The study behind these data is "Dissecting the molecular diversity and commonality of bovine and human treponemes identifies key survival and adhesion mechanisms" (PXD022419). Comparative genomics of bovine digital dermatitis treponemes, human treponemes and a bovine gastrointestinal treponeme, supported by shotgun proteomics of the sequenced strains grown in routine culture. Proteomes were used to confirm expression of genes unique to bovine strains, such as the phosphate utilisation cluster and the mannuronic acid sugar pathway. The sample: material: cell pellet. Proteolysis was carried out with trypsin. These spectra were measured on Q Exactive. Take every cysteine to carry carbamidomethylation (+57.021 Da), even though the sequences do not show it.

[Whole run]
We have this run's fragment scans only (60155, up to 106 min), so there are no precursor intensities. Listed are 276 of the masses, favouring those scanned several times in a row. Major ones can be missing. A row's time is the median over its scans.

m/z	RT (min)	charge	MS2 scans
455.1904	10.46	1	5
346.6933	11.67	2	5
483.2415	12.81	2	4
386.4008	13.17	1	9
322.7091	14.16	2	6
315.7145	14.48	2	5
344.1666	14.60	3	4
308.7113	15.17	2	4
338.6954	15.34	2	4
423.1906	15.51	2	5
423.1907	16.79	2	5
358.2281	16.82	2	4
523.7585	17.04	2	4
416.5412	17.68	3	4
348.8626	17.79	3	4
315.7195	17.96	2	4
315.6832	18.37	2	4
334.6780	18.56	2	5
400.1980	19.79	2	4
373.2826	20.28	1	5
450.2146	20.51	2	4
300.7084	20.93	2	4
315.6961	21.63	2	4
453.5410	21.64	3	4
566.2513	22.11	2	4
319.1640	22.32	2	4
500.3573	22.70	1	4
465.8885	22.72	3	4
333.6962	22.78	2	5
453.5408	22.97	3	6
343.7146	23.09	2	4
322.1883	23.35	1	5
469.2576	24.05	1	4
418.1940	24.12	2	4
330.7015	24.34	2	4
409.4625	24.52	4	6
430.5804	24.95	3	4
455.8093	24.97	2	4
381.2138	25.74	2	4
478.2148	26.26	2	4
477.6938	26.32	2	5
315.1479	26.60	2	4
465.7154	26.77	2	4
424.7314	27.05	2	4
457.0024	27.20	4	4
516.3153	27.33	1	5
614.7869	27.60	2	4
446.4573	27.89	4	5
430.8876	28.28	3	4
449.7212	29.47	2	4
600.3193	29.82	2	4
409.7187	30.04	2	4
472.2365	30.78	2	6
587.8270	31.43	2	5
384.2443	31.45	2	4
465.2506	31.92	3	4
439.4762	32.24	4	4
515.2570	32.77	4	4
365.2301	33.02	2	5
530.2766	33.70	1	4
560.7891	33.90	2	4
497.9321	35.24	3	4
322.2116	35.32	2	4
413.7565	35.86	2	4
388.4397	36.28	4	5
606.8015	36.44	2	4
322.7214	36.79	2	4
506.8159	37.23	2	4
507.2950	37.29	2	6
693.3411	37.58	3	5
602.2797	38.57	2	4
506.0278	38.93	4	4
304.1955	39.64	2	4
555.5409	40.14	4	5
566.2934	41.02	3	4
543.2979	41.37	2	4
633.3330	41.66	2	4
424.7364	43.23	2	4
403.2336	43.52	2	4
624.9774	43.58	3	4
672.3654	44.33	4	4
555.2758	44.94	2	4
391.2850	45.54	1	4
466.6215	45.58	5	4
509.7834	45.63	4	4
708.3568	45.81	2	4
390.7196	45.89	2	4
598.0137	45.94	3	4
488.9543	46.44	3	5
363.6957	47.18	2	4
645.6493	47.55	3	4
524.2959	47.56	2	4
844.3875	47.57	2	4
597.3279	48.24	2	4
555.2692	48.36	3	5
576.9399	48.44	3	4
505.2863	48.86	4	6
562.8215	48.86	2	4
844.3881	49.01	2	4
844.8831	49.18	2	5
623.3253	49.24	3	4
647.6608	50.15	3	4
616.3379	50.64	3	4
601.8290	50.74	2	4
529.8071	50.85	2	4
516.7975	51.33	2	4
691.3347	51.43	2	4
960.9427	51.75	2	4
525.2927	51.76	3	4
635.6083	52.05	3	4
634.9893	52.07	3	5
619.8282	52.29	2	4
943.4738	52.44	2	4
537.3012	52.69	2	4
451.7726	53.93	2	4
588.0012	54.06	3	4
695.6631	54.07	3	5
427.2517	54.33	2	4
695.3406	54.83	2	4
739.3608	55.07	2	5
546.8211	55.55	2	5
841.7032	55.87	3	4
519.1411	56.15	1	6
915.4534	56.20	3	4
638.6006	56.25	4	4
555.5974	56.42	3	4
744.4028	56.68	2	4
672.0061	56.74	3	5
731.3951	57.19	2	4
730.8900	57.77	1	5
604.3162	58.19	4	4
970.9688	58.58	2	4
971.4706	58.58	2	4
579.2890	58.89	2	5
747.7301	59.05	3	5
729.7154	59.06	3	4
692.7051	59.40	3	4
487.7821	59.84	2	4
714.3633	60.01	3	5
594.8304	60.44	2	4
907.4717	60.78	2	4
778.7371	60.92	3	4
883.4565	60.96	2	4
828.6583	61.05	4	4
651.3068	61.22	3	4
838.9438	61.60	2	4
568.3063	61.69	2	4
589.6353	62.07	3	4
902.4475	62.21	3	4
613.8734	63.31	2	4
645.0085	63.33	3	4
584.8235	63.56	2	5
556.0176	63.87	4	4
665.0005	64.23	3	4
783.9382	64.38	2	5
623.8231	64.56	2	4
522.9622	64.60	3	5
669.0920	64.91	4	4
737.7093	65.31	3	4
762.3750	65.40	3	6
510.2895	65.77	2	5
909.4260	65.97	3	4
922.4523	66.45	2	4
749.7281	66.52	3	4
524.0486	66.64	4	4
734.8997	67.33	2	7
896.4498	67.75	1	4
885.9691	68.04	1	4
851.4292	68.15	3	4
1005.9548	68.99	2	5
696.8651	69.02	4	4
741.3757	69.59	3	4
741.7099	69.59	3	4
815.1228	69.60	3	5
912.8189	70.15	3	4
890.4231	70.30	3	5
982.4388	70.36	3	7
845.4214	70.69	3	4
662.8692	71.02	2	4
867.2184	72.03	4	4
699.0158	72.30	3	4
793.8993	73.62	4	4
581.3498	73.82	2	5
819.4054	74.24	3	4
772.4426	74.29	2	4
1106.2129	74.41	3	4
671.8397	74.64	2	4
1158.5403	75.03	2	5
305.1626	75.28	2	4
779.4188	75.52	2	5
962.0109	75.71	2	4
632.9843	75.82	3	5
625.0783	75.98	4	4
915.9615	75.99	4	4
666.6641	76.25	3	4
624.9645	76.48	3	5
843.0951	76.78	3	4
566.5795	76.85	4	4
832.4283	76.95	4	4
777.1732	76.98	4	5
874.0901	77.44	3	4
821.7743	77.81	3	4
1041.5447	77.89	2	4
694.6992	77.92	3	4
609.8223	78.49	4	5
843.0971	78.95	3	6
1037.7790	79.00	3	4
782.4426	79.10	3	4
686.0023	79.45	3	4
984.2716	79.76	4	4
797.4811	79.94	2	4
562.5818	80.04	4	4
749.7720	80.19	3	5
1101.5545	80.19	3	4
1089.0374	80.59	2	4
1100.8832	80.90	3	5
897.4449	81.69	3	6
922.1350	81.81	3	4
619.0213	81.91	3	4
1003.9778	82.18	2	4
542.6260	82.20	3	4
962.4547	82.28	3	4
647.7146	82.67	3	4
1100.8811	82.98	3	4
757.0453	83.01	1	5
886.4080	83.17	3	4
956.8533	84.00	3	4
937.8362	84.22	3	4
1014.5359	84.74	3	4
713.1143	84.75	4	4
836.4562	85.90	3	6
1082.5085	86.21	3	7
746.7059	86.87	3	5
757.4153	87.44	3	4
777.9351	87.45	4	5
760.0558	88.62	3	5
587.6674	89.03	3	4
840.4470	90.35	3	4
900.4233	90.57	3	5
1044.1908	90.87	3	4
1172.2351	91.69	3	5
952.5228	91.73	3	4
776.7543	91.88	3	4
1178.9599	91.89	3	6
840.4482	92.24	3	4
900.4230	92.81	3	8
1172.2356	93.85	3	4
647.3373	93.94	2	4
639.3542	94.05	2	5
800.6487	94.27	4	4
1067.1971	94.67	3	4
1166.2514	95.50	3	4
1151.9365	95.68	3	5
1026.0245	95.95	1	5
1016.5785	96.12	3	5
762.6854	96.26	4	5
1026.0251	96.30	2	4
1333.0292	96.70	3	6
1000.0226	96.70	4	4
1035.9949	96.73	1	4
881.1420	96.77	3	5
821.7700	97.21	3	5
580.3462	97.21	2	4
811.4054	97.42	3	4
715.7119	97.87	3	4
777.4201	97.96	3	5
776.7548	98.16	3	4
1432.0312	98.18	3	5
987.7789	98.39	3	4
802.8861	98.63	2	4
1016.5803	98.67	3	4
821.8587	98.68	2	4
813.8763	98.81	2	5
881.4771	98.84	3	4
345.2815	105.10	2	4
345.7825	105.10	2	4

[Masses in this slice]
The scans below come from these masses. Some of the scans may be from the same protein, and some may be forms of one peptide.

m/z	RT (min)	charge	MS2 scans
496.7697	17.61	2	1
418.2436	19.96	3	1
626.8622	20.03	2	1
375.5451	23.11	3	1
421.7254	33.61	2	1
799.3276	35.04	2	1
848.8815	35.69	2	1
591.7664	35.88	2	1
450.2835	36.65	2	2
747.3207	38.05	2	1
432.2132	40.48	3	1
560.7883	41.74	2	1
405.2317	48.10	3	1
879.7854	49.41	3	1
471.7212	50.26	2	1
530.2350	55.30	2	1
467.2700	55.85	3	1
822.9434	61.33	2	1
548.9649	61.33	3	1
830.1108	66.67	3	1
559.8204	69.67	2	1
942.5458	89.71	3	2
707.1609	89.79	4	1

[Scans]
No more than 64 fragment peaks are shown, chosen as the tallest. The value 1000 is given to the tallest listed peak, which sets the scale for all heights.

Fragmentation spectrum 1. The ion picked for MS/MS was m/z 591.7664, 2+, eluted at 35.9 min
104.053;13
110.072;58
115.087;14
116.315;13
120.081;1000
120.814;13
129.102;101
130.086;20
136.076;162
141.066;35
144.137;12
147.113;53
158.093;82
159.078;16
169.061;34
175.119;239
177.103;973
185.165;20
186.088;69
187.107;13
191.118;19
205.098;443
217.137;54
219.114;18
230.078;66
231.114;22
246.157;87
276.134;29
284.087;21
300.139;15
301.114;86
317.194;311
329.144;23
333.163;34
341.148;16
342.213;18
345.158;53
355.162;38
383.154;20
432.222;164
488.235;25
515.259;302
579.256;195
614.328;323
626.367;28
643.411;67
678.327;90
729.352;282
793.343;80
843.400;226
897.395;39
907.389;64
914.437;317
Annotated peaks: {"104.05": "M immonium", "120.08": "F immonium", "158.09": "y1-NH3", "175.12": "y1", "177.10": "a2", "186.09": "int AN", "191.12": "int FA-CO", "205.10": "b2", "219.11": "int FA", "230.08": "int ND", "246.16": "y2", "276.13": "b3", "301.11": "int AND", "317.19": "y3", "329.14": "int NDV", "432.22": "y4", "515.26": "y5-CH4SO", "579.26": "y5", "614.33": "y6-CH4SO", "678.33": "y6", "729.35": "y7-CH4SO", "793.34": "y7", "843.40": "y8-CH4SO", "907.39": "y8", "914.44": "y9-CH4SO"}
Ranking: {"GFANDVM[+15.9949]DAAR": 0.99}

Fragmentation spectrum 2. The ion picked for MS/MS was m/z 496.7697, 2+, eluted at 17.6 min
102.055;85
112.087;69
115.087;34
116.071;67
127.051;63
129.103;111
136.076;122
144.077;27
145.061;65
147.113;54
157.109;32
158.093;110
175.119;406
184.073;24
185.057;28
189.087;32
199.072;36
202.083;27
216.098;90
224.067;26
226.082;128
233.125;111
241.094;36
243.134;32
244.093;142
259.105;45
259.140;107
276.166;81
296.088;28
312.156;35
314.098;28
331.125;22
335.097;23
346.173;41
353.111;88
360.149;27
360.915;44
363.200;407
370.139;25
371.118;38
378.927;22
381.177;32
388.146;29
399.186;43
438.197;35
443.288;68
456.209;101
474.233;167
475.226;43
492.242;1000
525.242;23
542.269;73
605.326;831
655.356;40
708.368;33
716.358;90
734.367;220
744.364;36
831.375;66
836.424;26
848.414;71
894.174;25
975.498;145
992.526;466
Annotated peaks: {"102.06": "E immonium", "112.09": "R-NH3 immonium", "136.08": "Y immonium", "157.11": "y1-H2O", "158.09": "y1-NH3", "175.12": "y1", "346.17": "y5-NH3^2", "525.24": "b4-NH3", "542.27": "b4", "655.36": "b5", "708.37": "y5", "836.42": "y6", "992.53": "parent"}
Ranking: {"RQQELYR": 0.90}
Likely co-fragmented peptide: GSNEIESTR (2+, m/z 496.74): b2 145.06, b3 259.11, y2 276.17, y3 363.20, b4 388.15, y4 492.24, y5 605.33, y6 734.37, y7 848.41

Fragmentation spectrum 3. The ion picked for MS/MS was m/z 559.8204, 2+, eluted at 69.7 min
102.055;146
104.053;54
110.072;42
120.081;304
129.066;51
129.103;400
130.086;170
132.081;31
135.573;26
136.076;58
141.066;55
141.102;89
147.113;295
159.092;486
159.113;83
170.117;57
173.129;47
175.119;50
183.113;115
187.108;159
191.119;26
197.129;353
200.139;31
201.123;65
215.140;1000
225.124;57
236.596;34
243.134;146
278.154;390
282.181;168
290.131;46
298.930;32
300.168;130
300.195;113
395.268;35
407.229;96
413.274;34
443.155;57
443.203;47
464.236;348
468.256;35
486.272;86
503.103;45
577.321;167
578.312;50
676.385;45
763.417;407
Annotated peaks: {"102.06": "a1", "104.05": "M immonium", "129.10": "y1-H2O", "130.09": "y1-NH3", "147.11": "y1", "159.09": "W immonium", "159.11": "int SV-CO", "173.13": "int LS-CO", "183.11": "int LS-H2O", "187.11": "int SV", "201.12": "int LS", "215.14": "a2", "225.12": "b2-H2O", "243.13": "b2", "278.15": "y2", "282.18": "int LSV-H2O", "300.20": "int LSV", "413.27": "int LLSV", "464.24": "y3", "486.27": "int SVLW", "577.32": "y4", "676.39": "y5", "763.42": "y6"}
Ranking: {"ELLSVLWMK": 0.99}

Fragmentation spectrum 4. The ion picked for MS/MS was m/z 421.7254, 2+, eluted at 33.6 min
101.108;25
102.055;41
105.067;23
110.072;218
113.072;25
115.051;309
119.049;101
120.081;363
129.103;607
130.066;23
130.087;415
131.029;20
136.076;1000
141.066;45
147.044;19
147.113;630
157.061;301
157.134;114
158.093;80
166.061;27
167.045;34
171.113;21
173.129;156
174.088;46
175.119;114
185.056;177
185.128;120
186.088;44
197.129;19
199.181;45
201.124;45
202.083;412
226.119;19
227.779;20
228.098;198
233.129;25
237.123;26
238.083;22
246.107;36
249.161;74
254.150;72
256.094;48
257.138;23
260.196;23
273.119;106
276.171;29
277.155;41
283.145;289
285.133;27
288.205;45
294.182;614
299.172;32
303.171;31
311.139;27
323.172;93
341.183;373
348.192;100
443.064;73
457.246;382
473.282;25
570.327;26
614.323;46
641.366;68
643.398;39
Annotated peaks: {"101.11": "K immonium", "120.08": "F immonium", "129.10": "y1-H2O", "130.09": "y1-NH3", "136.08": "Y immonium", "147.11": "y1", "157.13": "int AI-CO", "158.09": "int NA-CO", "174.09": "a2", "185.06": "b2-NH3", "185.13": "int AI", "186.09": "int NA", "202.08": "b2", "256.09": "b3-NH3", "273.12": "b3", "276.17": "y2-H2O", "277.16": "y2-NH3", "283.15": "int YF-CO", "294.18": "y2", "299.17": "int NAI", "311.14": "int YF", "348.19": "int AIY", "457.25": "y3", "570.33": "y4", "641.37": "y5"}
Ranking: {"SNAIYFK": 0.98}

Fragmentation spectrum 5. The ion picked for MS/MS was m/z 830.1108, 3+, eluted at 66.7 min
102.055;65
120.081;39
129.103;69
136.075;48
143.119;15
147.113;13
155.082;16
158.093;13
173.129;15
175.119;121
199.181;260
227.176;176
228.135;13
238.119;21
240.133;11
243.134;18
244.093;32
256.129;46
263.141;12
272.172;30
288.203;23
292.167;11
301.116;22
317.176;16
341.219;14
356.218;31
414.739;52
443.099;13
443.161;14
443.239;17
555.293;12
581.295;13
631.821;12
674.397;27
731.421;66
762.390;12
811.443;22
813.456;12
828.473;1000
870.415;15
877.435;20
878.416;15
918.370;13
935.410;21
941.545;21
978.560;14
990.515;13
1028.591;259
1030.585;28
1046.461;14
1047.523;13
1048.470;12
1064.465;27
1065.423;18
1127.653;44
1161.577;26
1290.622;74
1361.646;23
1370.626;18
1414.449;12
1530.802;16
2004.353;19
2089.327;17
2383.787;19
Annotated peaks: {"102.06": "E immonium", "136.08": "Y immonium", "155.08": "int PG", "158.09": "y1-NH3", "175.12": "y1", "199.18": "a2", "227.18": "b2", "238.12": "int PGT-H2O", "243.13": "int LE", "244.09": "int NE", "256.13": "int PGT", "292.17": "int YK", "301.12": "int GNE", "356.22": "b3", "414.74": "y7^2", "443.24": "y3-NH3", "555.29": "int PGTIW", "581.30": "b10^2", "674.40": "y5", "731.42": "y6", "811.44": "y7-NH3", "828.47": "y7", "877.44": "b7", "941.55": "y8", "990.52": "b8", "1028.59": "y9", "1047.52": "b9", "1127.65": "y10", "1161.58": "b10", "1290.62": "b11", "1361.65": "b12"}
Ranking: {"LLEYKDDLGNEAVSIPGTIWVR": 0.99}

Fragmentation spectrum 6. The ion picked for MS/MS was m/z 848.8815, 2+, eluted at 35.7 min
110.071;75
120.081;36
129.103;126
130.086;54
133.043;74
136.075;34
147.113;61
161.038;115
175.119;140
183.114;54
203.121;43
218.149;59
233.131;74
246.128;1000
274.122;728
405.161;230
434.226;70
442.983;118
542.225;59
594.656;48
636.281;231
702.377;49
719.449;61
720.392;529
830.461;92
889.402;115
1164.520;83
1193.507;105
Annotated peaks: {"129.10": "y1-H2O", "130.09": "y1-NH3", "133.04": "a1", "147.11": "y1", "218.15": "y2", "246.13": "a2", "274.12": "b2", "405.16": "b3", "434.23": "y4", "636.28": "y6", "1193.51": "y11"}
Ranking: {"CIMVTNNEVSDSEAK": 0.99}

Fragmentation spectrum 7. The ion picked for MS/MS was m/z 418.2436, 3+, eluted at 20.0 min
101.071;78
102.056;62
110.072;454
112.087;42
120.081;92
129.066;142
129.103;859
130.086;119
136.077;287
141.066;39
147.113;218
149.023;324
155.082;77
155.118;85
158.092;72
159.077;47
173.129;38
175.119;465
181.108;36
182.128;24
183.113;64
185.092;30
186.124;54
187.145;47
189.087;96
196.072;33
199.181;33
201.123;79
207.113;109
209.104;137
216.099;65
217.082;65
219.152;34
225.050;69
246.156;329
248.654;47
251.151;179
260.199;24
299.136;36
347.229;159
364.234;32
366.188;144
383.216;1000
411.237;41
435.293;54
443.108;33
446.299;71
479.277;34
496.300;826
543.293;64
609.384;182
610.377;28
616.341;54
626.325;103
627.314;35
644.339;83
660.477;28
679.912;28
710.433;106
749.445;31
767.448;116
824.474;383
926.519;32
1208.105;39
Annotated peaks: {"101.07": "int AG-CO", "110.07": "H immonium", "112.09": "R-NH3 immonium", "129.07": "int AG", "141.07": "int TG-H2O", "158.09": "y1-NH3", "159.08": "int TG", "175.12": "y1", "181.11": "int HA-CO", "182.13": "b2-H2O", "183.11": "b2-NH3", "209.10": "int HA", "216.10": "int TGG", "246.16": "y2", "248.65": "y4^2", "251.15": "int LH", "364.23": "int ILH", "366.19": "y3-NH3", "383.22": "y3", "411.24": "b5-H2O", "479.28": "y4-NH3", "496.30": "y4", "543.29": "b7", "609.38": "y5", "616.34": "a8", "626.33": "b8-H2O", "627.31": "b8-NH3", "644.34": "b8", "710.43": "y6", "749.45": "y7-H2O", "767.45": "y7", "824.47": "y8"}
Ranking: {"KAGATGGTILHAR": 0.99}

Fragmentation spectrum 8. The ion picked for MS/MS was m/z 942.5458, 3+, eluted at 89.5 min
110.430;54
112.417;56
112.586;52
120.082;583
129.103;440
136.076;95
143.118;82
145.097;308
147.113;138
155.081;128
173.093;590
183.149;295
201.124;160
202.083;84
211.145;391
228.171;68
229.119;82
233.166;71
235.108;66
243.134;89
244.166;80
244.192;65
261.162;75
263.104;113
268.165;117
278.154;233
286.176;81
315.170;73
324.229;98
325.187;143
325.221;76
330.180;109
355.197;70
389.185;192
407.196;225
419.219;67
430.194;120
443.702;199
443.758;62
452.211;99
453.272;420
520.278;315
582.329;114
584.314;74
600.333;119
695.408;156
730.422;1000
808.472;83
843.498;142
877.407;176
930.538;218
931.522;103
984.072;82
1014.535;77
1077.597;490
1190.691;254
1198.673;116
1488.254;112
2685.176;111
Annotated peaks: {"120.08": "F immonium", "129.10": "y1-H2O", "145.10": "a2", "147.11": "y1", "155.08": "b2-H2O", "173.09": "b2", "183.15": "int LP-CO", "201.12": "int IS", "202.08": "int SN", "211.15": "int LP", "229.12": "int LD", "233.17": "int IF-CO", "235.11": "int FS", "243.13": "int IE", "261.16": "int IF", "268.17": "b3-H2O", "278.15": "y2", "286.18": "b3", "315.17": "int ISN", "324.23": "int LPI", "325.19": "int PGIG", "355.20": "b4-H2O", "389.19": "y3-H2O", "407.20": "y3", "430.19": "int SNLD", "453.27": "int PIIE", "520.28": "y4", "582.33": "b6-H2O", "584.31": "int PIIEM", "600.33": "b6", "730.42": "y6", "843.50": "y7", "930.54": "y8", "1077.60": "y9", "1190.69": "y10", "1198.67": "b11"}
Ranking: {"TAISNLDILKEPGIGIIFSLPIIEMK": 0.99}

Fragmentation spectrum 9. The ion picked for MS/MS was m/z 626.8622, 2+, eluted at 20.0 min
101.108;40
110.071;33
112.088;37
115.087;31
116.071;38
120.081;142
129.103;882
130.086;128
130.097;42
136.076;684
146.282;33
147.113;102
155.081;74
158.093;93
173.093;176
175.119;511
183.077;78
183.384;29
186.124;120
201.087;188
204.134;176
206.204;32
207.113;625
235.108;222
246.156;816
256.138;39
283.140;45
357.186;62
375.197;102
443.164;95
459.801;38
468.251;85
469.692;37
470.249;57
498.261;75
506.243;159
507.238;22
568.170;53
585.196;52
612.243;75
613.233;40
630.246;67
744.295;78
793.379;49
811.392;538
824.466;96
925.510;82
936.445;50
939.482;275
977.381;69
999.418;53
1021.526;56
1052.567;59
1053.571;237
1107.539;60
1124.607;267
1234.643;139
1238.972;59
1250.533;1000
Same neutral mass as scan 7, in a different charge state and at about the same time. Shared peaks include scan 7's y1, y2 and y8.
Annotated peaks: {"101.11": "a1", "110.07": "H immonium", "158.09": "y1-NH3", "175.12": "y1", "246.16": "y2", "468.25": "b6-H2O", "824.47": "y8", "925.51": "y9", "1053.57": "y11", "1124.61": "y12"}
Ranking: {"KAGATGGTILHAR": 0.99}

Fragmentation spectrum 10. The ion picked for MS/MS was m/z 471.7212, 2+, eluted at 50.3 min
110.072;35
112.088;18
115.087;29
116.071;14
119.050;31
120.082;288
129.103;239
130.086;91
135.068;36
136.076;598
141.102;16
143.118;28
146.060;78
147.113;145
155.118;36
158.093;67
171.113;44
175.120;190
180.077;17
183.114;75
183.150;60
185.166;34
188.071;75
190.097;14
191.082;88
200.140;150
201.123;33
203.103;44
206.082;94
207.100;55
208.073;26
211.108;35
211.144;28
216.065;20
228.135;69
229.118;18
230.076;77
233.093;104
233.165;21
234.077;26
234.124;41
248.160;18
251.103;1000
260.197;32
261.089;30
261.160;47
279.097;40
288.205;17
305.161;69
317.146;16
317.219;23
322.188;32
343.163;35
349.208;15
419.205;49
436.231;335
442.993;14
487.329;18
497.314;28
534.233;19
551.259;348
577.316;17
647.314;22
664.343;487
Annotated peaks: {"112.09": "R-NH3 immonium", "120.08": "F immonium", "136.08": "Y immonium", "158.09": "y1-NH3", "175.12": "y1", "201.12": "int LD-CO", "229.12": "int LD", "230.08": "int DN", "251.10": "a2", "261.09": "b2-H2O", "279.10": "b2", "305.16": "y2-NH3", "322.19": "y2", "343.16": "int LDN", "419.21": "y3-NH3", "436.23": "y3", "534.23": "y4-NH3", "551.26": "y4", "647.31": "y5-NH3", "664.34": "y5"}
Ranking: {"DYLDNFR": 0.99}

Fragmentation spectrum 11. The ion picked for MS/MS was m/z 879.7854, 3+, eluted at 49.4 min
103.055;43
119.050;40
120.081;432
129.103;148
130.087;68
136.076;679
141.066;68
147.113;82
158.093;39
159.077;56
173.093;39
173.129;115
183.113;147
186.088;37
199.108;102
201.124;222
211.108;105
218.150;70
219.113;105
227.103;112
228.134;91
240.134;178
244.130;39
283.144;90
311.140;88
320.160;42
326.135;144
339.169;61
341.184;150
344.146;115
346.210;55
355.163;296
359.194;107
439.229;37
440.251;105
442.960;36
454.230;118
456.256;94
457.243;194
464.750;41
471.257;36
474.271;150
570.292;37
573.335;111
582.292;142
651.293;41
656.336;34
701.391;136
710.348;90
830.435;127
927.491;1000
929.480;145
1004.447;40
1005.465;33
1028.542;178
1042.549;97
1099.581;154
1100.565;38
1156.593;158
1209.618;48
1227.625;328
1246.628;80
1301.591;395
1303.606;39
Annotated peaks: -
Ranking: unassigned
Several fragments fit a peptide of similar m/z: GTVTVNNKDINAYFATPEQVQQAK (3+, m/z 879.45): y1 147.11, b2 159.08, y2 218.15, y3 346.21, b4 359.19, y5 573.34, y6 701.39, y7 830.44, y8 927.49, y9 1028.54, b10 1042.55, y10 1099.58, b11 1156.59, b12 1227.63

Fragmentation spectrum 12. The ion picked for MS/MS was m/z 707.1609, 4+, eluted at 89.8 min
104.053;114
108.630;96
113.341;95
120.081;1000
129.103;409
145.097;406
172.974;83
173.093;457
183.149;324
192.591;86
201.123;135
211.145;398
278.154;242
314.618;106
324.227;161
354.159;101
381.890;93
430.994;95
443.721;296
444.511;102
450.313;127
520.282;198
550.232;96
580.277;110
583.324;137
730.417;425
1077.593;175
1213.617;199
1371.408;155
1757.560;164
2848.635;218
The same neutral mass as scan 8, at another charge and at about the same time. Shared peaks include scan 8's b2, y2, y4, y6 and y9.
Annotated peaks: {"104.05": "M immonium", "120.08": "F immonium", "129.10": "y1-H2O", "145.10": "a2", "173.09": "b2", "183.15": "int LP-CO", "201.12": "int IS", "211.15": "int LP", "278.15": "y2", "324.23": "int LPI", "520.28": "y4", "730.42": "y6", "1077.59": "y9"}
Ranking: {"TAISNLDILKEPGIGIIFSLPIIEMK": 0.60, "none of these": 0.40}

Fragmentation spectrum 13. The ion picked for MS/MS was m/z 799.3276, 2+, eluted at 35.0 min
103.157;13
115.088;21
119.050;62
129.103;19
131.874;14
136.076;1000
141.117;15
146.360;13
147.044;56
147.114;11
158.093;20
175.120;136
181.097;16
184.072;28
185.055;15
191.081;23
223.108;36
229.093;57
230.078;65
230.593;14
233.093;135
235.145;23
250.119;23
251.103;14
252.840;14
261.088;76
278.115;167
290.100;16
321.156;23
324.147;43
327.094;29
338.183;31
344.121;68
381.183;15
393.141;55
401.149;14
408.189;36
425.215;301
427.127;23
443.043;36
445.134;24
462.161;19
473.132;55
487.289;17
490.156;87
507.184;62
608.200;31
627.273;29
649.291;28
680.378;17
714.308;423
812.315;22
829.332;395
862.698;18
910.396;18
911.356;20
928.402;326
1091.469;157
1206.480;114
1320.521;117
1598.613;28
Annotated peaks: {"136.08": "Y immonium", "158.09": "y1-NH3", "175.12": "y1", "223.11": "int SY-CO", "229.09": "int NN", "230.08": "int ND", "233.09": "int SY-H2O", "250.12": "a2", "251.10": "int SY", "261.09": "b2-NH3", "278.12": "b2", "290.10": "int DSS", "321.16": "y2-NH3", "338.18": "y2", "344.12": "int NND", "393.14": "int NDY", "408.19": "y3-NH3", "425.22": "y3", "490.16": "b4-NH3", "507.18": "b4", "627.27": "y5", "714.31": "y6", "812.32": "y7-NH3", "829.33": "y7", "910.40": "y8-H2O", "928.40": "y8", "1091.47": "y9", "1206.48": "y10", "1320.52": "y11"}
Ranking: {"YNNDYVDSSDSYR": 0.99}

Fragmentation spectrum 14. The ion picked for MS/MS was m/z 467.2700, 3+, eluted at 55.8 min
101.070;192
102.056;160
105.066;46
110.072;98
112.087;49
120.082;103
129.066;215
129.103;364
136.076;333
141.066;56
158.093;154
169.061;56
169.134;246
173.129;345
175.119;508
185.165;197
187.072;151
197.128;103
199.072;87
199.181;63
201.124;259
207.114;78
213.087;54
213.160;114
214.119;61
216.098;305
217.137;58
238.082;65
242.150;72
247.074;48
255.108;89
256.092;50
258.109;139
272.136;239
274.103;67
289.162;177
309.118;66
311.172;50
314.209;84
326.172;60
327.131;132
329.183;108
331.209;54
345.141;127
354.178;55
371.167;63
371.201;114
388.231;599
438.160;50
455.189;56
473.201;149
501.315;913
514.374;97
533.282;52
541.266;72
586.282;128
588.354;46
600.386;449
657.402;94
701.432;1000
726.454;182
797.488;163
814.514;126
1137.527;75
Annotated peaks: {"101.07": "a2", "102.06": "E immonium", "112.09": "R-NH3 immonium", "129.07": "b2", "158.09": "y1-NH3", "169.06": "int GE-H2O", "173.13": "int TV-CO", "175.12": "y1", "185.17": "int VI-CO", "187.07": "int GE", "201.12": "int TV", "213.16": "int VI", "214.12": "int VN", "216.10": "int SQ", "242.15": "int QL", "256.09": "int GES-H2O", "258.11": "b3", "272.14": "y2-NH3", "274.10": "int GES", "289.16": "y2", "311.17": "int SQL-H2O", "314.21": "int ITV", "327.13": "b4-H2O", "329.18": "int SQL", "345.14": "b4", "371.20": "y3-NH3", "388.23": "y3", "455.19": "b5-H2O", "473.20": "b5", "501.32": "y4", "586.28": "b6", "600.39": "y5", "701.43": "y6", "797.49": "y7-NH3", "814.51": "y7"}
Ranking: {"AGESQLITVIVNR": 0.99}

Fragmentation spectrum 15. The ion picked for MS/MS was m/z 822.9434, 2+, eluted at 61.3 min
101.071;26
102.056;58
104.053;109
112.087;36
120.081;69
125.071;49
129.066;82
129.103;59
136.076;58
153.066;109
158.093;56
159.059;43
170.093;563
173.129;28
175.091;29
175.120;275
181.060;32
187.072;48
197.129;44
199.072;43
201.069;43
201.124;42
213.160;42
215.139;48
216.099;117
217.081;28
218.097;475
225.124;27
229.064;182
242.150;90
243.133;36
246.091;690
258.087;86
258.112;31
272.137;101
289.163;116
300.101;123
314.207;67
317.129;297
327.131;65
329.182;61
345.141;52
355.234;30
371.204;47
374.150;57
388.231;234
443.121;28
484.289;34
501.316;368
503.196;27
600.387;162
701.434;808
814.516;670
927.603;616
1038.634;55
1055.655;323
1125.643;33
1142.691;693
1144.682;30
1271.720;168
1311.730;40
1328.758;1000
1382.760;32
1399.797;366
Compared with scan 14, the neutral mass is about 245.08 Da heavier. Recurring here: that scan's y1, y2, y3, y4, y5, y6 and y7. Moved by the same mass: scan 14's b2 to 374.15 (b4 here), b3 to 503.20 (b5 here).
Annotated peaks: {"101.07": "Q immonium", "102.06": "E immonium", "104.05": "M immonium", "112.09": "R-NH3 immonium", "129.07": "int AG", "158.09": "y1-NH3", "173.13": "int TV-CO", "175.12": "y1", "187.07": "int GE", "197.13": "int IT-H2O", "199.07": "int ES-H2O", "201.12": "int TV", "213.16": "int VI", "215.14": "int IT", "216.10": "int SQ", "217.08": "int ES", "218.10": "a2", "229.06": "b2-NH3", "242.15": "int QL", "246.09": "b2", "272.14": "y2-NH3", "289.16": "y2", "300.10": "b3-NH3", "314.21": "int ITV", "317.13": "b3", "327.13": "int ESQ-H2O", "329.18": "int SQL", "345.14": "int ESQ", "355.23": "int QLI", "371.20": "y3-NH3", "374.15": "b4", "388.23": "y3", "484.29": "y4-NH3", "501.32": "y4", "503.20": "b5", "600.39": "y5", "701.43": "y6", "814.52": "y7", "927.60": "y8", "1038.63": "y9-NH3", "1055.66": "y9", "1142.69": "y10", "1311.73": "y12-NH3", "1328.76": "y12", "1382.76": "y13-NH3", "1399.80": "y13"}
Ranking: {"NMAGESQLITVIVNR": 0.99}

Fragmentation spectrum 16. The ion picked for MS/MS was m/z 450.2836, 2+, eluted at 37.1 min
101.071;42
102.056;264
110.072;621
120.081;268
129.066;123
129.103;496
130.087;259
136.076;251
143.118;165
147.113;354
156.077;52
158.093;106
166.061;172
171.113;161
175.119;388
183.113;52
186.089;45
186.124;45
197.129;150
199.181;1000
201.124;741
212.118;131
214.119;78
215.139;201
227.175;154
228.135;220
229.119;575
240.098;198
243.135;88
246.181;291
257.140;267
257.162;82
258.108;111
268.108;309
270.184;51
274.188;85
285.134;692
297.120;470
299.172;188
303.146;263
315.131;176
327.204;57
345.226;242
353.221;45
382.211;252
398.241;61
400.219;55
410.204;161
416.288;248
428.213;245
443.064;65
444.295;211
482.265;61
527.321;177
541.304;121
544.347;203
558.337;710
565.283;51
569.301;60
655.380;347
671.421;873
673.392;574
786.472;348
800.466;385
Annotated peaks: {"101.07": "Q immonium", "102.06": "E immonium", "129.10": "y1-H2O", "130.09": "y1-NH3", "147.11": "y1", "199.18": "a2", "227.18": "b2", "246.18": "y2", "270.18": "int GLV", "297.12": "int EQG-H2O", "299.17": "int QGL", "315.13": "int EQG", "398.24": "int QGLV", "416.29": "y4", "428.21": "int LEQG", "527.32": "y5-NH3", "541.30": "b5", "544.35": "y5", "655.38": "y6-H2O", "673.39": "y6", "786.47": "y7"}
Ranking: {"LLEQGLVK": 0.99}
Likely co-fragmented peptide: VEINVAVR (2+, m/z 450.27): y1 175.12, b2 229.12, y2 274.19, y3 345.23, y4 444.30, y5 558.34, y6 671.42, y7 800.47

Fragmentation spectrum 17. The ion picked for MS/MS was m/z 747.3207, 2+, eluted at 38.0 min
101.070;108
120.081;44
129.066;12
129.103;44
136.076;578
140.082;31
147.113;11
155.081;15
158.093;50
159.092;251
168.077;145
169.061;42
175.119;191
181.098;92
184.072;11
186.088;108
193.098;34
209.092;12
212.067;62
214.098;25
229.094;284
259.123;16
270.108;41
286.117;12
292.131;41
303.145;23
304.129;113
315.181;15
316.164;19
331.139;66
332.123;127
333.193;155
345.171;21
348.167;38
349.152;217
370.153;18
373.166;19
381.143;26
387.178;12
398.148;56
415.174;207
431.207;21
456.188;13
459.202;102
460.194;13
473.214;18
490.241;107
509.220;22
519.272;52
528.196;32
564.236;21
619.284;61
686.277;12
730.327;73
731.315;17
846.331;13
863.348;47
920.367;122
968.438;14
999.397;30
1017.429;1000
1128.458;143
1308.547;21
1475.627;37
Annotated peaks: {"101.07": "a1", "136.08": "Y immonium", "155.08": "int PG", "158.09": "a2", "159.09": "W immonium", "168.08": "b2-H2O", "169.06": "b2-NH3", "175.12": "y1", "186.09": "b2", "270.11": "int PGD", "292.13": "int YQ", "331.14": "b3-H2O", "332.12": "b3-NH3", "349.15": "b3", "459.20": "b4-H2O", "473.21": "y3-NH3", "490.24": "y3", "509.22": "y8^2", "528.20": "int PGDEE", "619.28": "y4", "846.33": "y6-NH3", "863.35": "y6", "920.37": "y7", "1017.43": "y8", "1128.46": "y9-NH3", "1308.55": "y10"}
Ranking: {"QGYQPGDEEWER": 0.99}

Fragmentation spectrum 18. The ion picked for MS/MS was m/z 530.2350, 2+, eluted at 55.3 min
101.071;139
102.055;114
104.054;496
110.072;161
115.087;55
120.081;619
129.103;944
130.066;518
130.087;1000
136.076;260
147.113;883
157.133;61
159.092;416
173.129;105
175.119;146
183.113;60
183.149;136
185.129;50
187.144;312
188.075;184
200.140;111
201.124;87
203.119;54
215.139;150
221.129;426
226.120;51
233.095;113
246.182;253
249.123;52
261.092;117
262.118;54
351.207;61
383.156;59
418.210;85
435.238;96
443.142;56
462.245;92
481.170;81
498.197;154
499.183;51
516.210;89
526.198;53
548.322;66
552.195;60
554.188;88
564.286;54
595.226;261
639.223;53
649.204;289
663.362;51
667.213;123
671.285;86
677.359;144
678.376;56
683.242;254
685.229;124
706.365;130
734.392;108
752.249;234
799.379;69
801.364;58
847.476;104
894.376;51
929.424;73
Annotated peaks: -
Ranking: none found

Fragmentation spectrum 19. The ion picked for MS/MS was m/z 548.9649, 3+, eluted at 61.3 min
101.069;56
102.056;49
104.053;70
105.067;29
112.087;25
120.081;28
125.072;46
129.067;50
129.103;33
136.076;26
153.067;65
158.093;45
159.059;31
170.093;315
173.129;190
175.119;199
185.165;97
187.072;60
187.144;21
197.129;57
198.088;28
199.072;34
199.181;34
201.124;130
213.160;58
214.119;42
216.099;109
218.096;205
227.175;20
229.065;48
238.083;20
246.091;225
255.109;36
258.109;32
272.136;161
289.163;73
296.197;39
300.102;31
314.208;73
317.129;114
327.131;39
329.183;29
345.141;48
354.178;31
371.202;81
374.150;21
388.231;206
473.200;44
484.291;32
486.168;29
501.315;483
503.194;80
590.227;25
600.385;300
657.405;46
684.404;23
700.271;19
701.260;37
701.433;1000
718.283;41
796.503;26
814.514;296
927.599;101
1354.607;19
The same neutral mass as scan 15, in a different charge state and at about the same time. The peaks in common include that scan's y1, y2, y3, y4, y5, y6, y7 and y8.
Annotated peaks: {"102.06": "E immonium", "104.05": "M immonium", "112.09": "R-NH3 immonium", "129.07": "int AG", "158.09": "y1-NH3", "173.13": "int TV-CO", "175.12": "y1", "185.17": "int VI-CO", "187.07": "int GE", "198.09": "int SQ-H2O", "199.18": "int LI-CO", "201.12": "int TV", "213.16": "int VI", "214.12": "int VN", "216.10": "int SQ", "218.10": "a2", "227.18": "int LI", "229.07": "b2-NH3", "246.09": "b2", "258.11": "int AGE", "272.14": "y2-NH3", "289.16": "y2", "296.20": "int ITV-H2O", "300.10": "b3-NH3", "314.21": "int ITV", "317.13": "b3", "327.13": "int ESQ-H2O", "329.18": "int SQL", "345.14": "int ESQ", "371.20": "y3-NH3", "374.15": "b4", "388.23": "y3", "484.29": "y4-NH3", "486.17": "b5-NH3", "501.32": "y4", "503.19": "b5", "590.23": "b6", "600.39": "y5", "684.40": "y6-NH3", "700.27": "b7-H2O", "701.26": "b7-NH3", "701.43": "y6", "718.28": "b7", "796.50": "y7-H2O", "814.51": "y7", "927.60": "y8"}
Ranking: {"NMAGESQLITVIVNR": 0.99}

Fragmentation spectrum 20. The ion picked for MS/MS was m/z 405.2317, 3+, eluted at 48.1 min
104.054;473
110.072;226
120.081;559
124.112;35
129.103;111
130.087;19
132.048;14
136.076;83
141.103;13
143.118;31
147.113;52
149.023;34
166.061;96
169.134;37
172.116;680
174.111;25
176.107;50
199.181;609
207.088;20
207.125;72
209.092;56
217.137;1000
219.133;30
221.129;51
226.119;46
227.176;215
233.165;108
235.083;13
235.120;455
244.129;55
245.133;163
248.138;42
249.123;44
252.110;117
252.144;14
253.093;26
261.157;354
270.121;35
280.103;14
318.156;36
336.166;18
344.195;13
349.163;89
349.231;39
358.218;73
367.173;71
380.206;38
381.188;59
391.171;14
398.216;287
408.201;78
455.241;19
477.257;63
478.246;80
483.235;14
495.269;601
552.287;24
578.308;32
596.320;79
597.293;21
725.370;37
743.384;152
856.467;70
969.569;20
Annotated peaks: {"104.05": "M immonium", "110.07": "H immonium", "120.08": "F immonium", "129.10": "y1-H2O", "130.09": "y1-NH3", "147.11": "y1", "199.18": "int IL-CO", "207.13": "int PH-CO", "217.14": "a2", "221.13": "int FT-CO", "227.18": "int IL", "235.12": "int PH", "244.13": "y2-NH3", "245.13": "b2", "248.14": "y4^2", "249.12": "int FT", "252.11": "int HN", "261.16": "y2", "318.16": "int TPH-H2O", "336.17": "int TPH", "349.16": "int PHN", "358.22": "b3", "380.21": "y3-H2O", "381.19": "y3-NH3", "398.22": "y3", "477.26": "y4-H2O", "478.25": "y4-NH3", "483.24": "int FTPH", "495.27": "y4", "578.31": "y5-H2O", "596.32": "y5", "725.37": "y6-H2O", "743.38": "y6", "856.47": "y7"}
Ranking: {"MILLFTPHNK": 0.99}

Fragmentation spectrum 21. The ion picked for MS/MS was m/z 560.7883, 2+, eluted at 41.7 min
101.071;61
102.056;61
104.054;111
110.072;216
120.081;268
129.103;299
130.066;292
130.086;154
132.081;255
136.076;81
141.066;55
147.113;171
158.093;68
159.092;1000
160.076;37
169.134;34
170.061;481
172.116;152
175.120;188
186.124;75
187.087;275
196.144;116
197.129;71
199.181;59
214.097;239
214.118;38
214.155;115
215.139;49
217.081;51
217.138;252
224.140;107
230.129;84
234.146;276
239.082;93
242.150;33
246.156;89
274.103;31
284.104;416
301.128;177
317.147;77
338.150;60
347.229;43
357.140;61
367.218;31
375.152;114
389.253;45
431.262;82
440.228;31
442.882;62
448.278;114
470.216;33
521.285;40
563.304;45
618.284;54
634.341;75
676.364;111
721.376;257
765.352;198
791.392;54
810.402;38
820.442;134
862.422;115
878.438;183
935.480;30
Annotated peaks: {"129.10": "y1-H2O", "130.09": "y1-NH3", "147.11": "y1", "159.09": "W immonium", "234.15": "y2", "274.10": "int SAD", "284.10": "b2-NH3", "301.13": "b2", "347.23": "y3", "375.15": "int SADT", "448.28": "y4", "563.30": "y5", "634.34": "y6", "721.38": "y7", "820.44": "y8"}
Ranking: {"WNVSADTLSK": 0.99}

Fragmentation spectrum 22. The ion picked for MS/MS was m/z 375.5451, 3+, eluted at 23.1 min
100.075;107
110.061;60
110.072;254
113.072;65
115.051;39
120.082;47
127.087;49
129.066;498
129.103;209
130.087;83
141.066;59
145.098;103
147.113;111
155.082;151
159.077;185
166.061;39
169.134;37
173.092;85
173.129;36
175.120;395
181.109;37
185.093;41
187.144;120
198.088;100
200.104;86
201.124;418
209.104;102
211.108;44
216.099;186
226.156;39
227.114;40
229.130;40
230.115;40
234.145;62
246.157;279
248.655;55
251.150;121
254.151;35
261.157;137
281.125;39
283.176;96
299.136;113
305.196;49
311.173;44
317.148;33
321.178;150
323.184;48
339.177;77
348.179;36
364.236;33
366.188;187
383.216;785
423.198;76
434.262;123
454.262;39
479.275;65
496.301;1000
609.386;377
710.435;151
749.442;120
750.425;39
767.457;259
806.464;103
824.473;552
Relative to scan 7, the neutral mass is about 128.10 Da lighter. Shared peaks include that scan's y2, y3, y4, y4^2, y5, y6, y7 and y8.
Annotated peaks: {"110.07": "H immonium", "115.05": "int GG", "129.07": "b2", "141.07": "int TG-H2O", "145.10": "int AT-CO", "155.08": "int AT-H2O", "159.08": "int TG", "173.09": "int AT", "175.12": "y1", "181.11": "int HA-CO", "198.09": "int TGG-H2O", "200.10": "b3", "209.10": "int HA", "216.10": "int TGG", "229.13": "y2-NH3", "230.12": "int GAT", "246.16": "y2", "248.66": "y4^2", "251.15": "int LH", "305.20": "y5^2", "317.15": "int TGGT", "364.24": "int ILH", "366.19": "y3-NH3", "383.22": "y3", "454.26": "y9-H2O^2", "479.28": "y4-NH3", "496.30": "y4", "609.39": "y5", "710.44": "y6", "749.44": "y7-H2O", "750.43": "y7-NH3", "767.46": "y7", "806.46": "y8-H2O", "824.47": "y8"}
Ranking: {"AGATGGTILHAR": 0.99}

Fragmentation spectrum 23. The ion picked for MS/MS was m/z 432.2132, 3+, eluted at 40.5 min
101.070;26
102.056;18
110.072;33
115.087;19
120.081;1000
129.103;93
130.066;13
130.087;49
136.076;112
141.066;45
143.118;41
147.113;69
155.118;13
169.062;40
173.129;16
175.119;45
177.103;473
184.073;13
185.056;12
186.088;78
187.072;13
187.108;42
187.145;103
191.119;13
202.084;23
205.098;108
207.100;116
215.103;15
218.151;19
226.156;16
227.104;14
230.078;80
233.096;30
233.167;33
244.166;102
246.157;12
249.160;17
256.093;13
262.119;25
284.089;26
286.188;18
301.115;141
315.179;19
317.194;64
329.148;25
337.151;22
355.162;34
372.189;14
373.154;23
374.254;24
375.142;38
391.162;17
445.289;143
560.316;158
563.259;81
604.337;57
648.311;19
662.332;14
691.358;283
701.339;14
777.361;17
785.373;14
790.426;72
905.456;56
Against scan 1, the neutral mass is about 112.10 Da heavier. The peaks in common include that scan's b2. Shifted by that mass: scan 1's y5 to 691.36 (y6 here), y6 to 790.43 (y7 here), y7 to 905.46 (y8 here).
Annotated peaks: {"120.08": "F immonium", "129.10": "y1-H2O", "130.09": "y1-NH3", "147.11": "y1", "177.10": "a2", "186.09": "int AN", "187.07": "int DA", "187.11": "int DV-CO", "202.08": "int ND-CO", "205.10": "b2", "215.10": "int DV", "230.08": "int ND", "286.19": "y2-NH3", "301.12": "int AND", "329.15": "int NDV", "373.15": "b4-NH3", "374.25": "y3", "445.29": "y4", "560.32": "y5", "691.36": "y6", "790.43": "y7", "905.46": "y8"}
Ranking: {"GFANDVMDAARK": 0.99}

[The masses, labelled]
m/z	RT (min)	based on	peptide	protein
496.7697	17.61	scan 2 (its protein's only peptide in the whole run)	RQQELYR	PadR family transcriptional regulator (A0A0B7GRR5) (rests on one peptide)
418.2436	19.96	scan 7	KAGATGGTILHAR	P-II family nitrogen regulator (A0A0B7H1R9)
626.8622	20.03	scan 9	KAGATGGTILHAR	P-II family nitrogen regulator (A0A0B7H1R9)
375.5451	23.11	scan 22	AGATGGTILHAR	P-II family nitrogen regulator (A0A0B7H1R9)
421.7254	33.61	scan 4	SNAIYFK	Site-specific DNA-methyltransferase (A0AAE6IV25)
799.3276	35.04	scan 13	YNNDYVDSSDSYR	Site-specific DNA-methyltransferase (A0AAE6IV25)
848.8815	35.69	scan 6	CIMVTNNEVSDSEAK	Site-specific DNA-methyltransferase (A0AAE6IV25)
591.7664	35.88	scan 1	GFANDVM[+15.9949]DAAR	P-II family nitrogen regulator (A0A0B7H1R9)
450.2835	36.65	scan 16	LLEQGLVK	Site-specific DNA-methyltransferase (A0AAE6IV25)
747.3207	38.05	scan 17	QGYQPGDEEWER	Site-specific DNA-methyltransferase (A0AAE6IV25)
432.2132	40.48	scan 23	GFANDVMDAARK	P-II family nitrogen regulator (A0A0B7H1R9)
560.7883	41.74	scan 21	WNVSADTLSK	Site-specific DNA-methyltransferase (A0AAE6IV25)
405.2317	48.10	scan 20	MILLFTPHNK	P-II family nitrogen regulator (A0A0B7H1R9)
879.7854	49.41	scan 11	unknown	-
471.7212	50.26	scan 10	DYLDNFR	Site-specific DNA-methyltransferase (A0AAE6IV25)
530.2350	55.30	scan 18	unknown	-
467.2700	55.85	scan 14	AGESQLITVIVNR	P-II family nitrogen regulator (A0A0B7H1R9)
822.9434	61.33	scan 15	NMAGESQLITVIVNR	P-II family nitrogen regulator (A0A0B7H1R9)
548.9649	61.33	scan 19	NMAGESQLITVIVNR	P-II family nitrogen regulator (A0A0B7H1R9)
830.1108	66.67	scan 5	LLEYKDDLGNEAVSIPGTIWVR	Site-specific DNA-methyltransferase (A0AAE6IV25)
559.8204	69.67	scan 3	ELLSVLWMK	Site-specific DNA-methyltransferase (A0AAE6IV25)
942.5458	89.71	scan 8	TAISNLDILKEPGIGIIFSLPIIEMK	P-II family nitrogen regulator (A0A0B7H1R9)
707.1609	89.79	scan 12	TAISNLDILKEPGIGIIFSLPIIEMK (uncertain)	P-II family nitrogen regulator (A0A0B7H1R9), if the peptide is right

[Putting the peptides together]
- Scans 1, 7, 8, 9, 14, 15, 19, 20, 22 and 23: 8 peptides of P-II family nitrogen regulator (TPHV1_70038, A0A0B7H1R9, Treponema phagedenis). These scans cover residues 7-16, 99-137 and 173-198 of its 202 residues. Scan 12 may belong here too.
- Scans 3, 4, 5, 6, 10, 13, 16, 17 and 21: 9 peptides of Site-specific DNA-methyltransferase (FUT82_12495, A0AAE6IV25, Treponema phagedenis). These scans cover residues 167-179, 357-374, 415-436, 510-524, 529-540, 583-589, 606-614 and 693-699 of its 705 residues.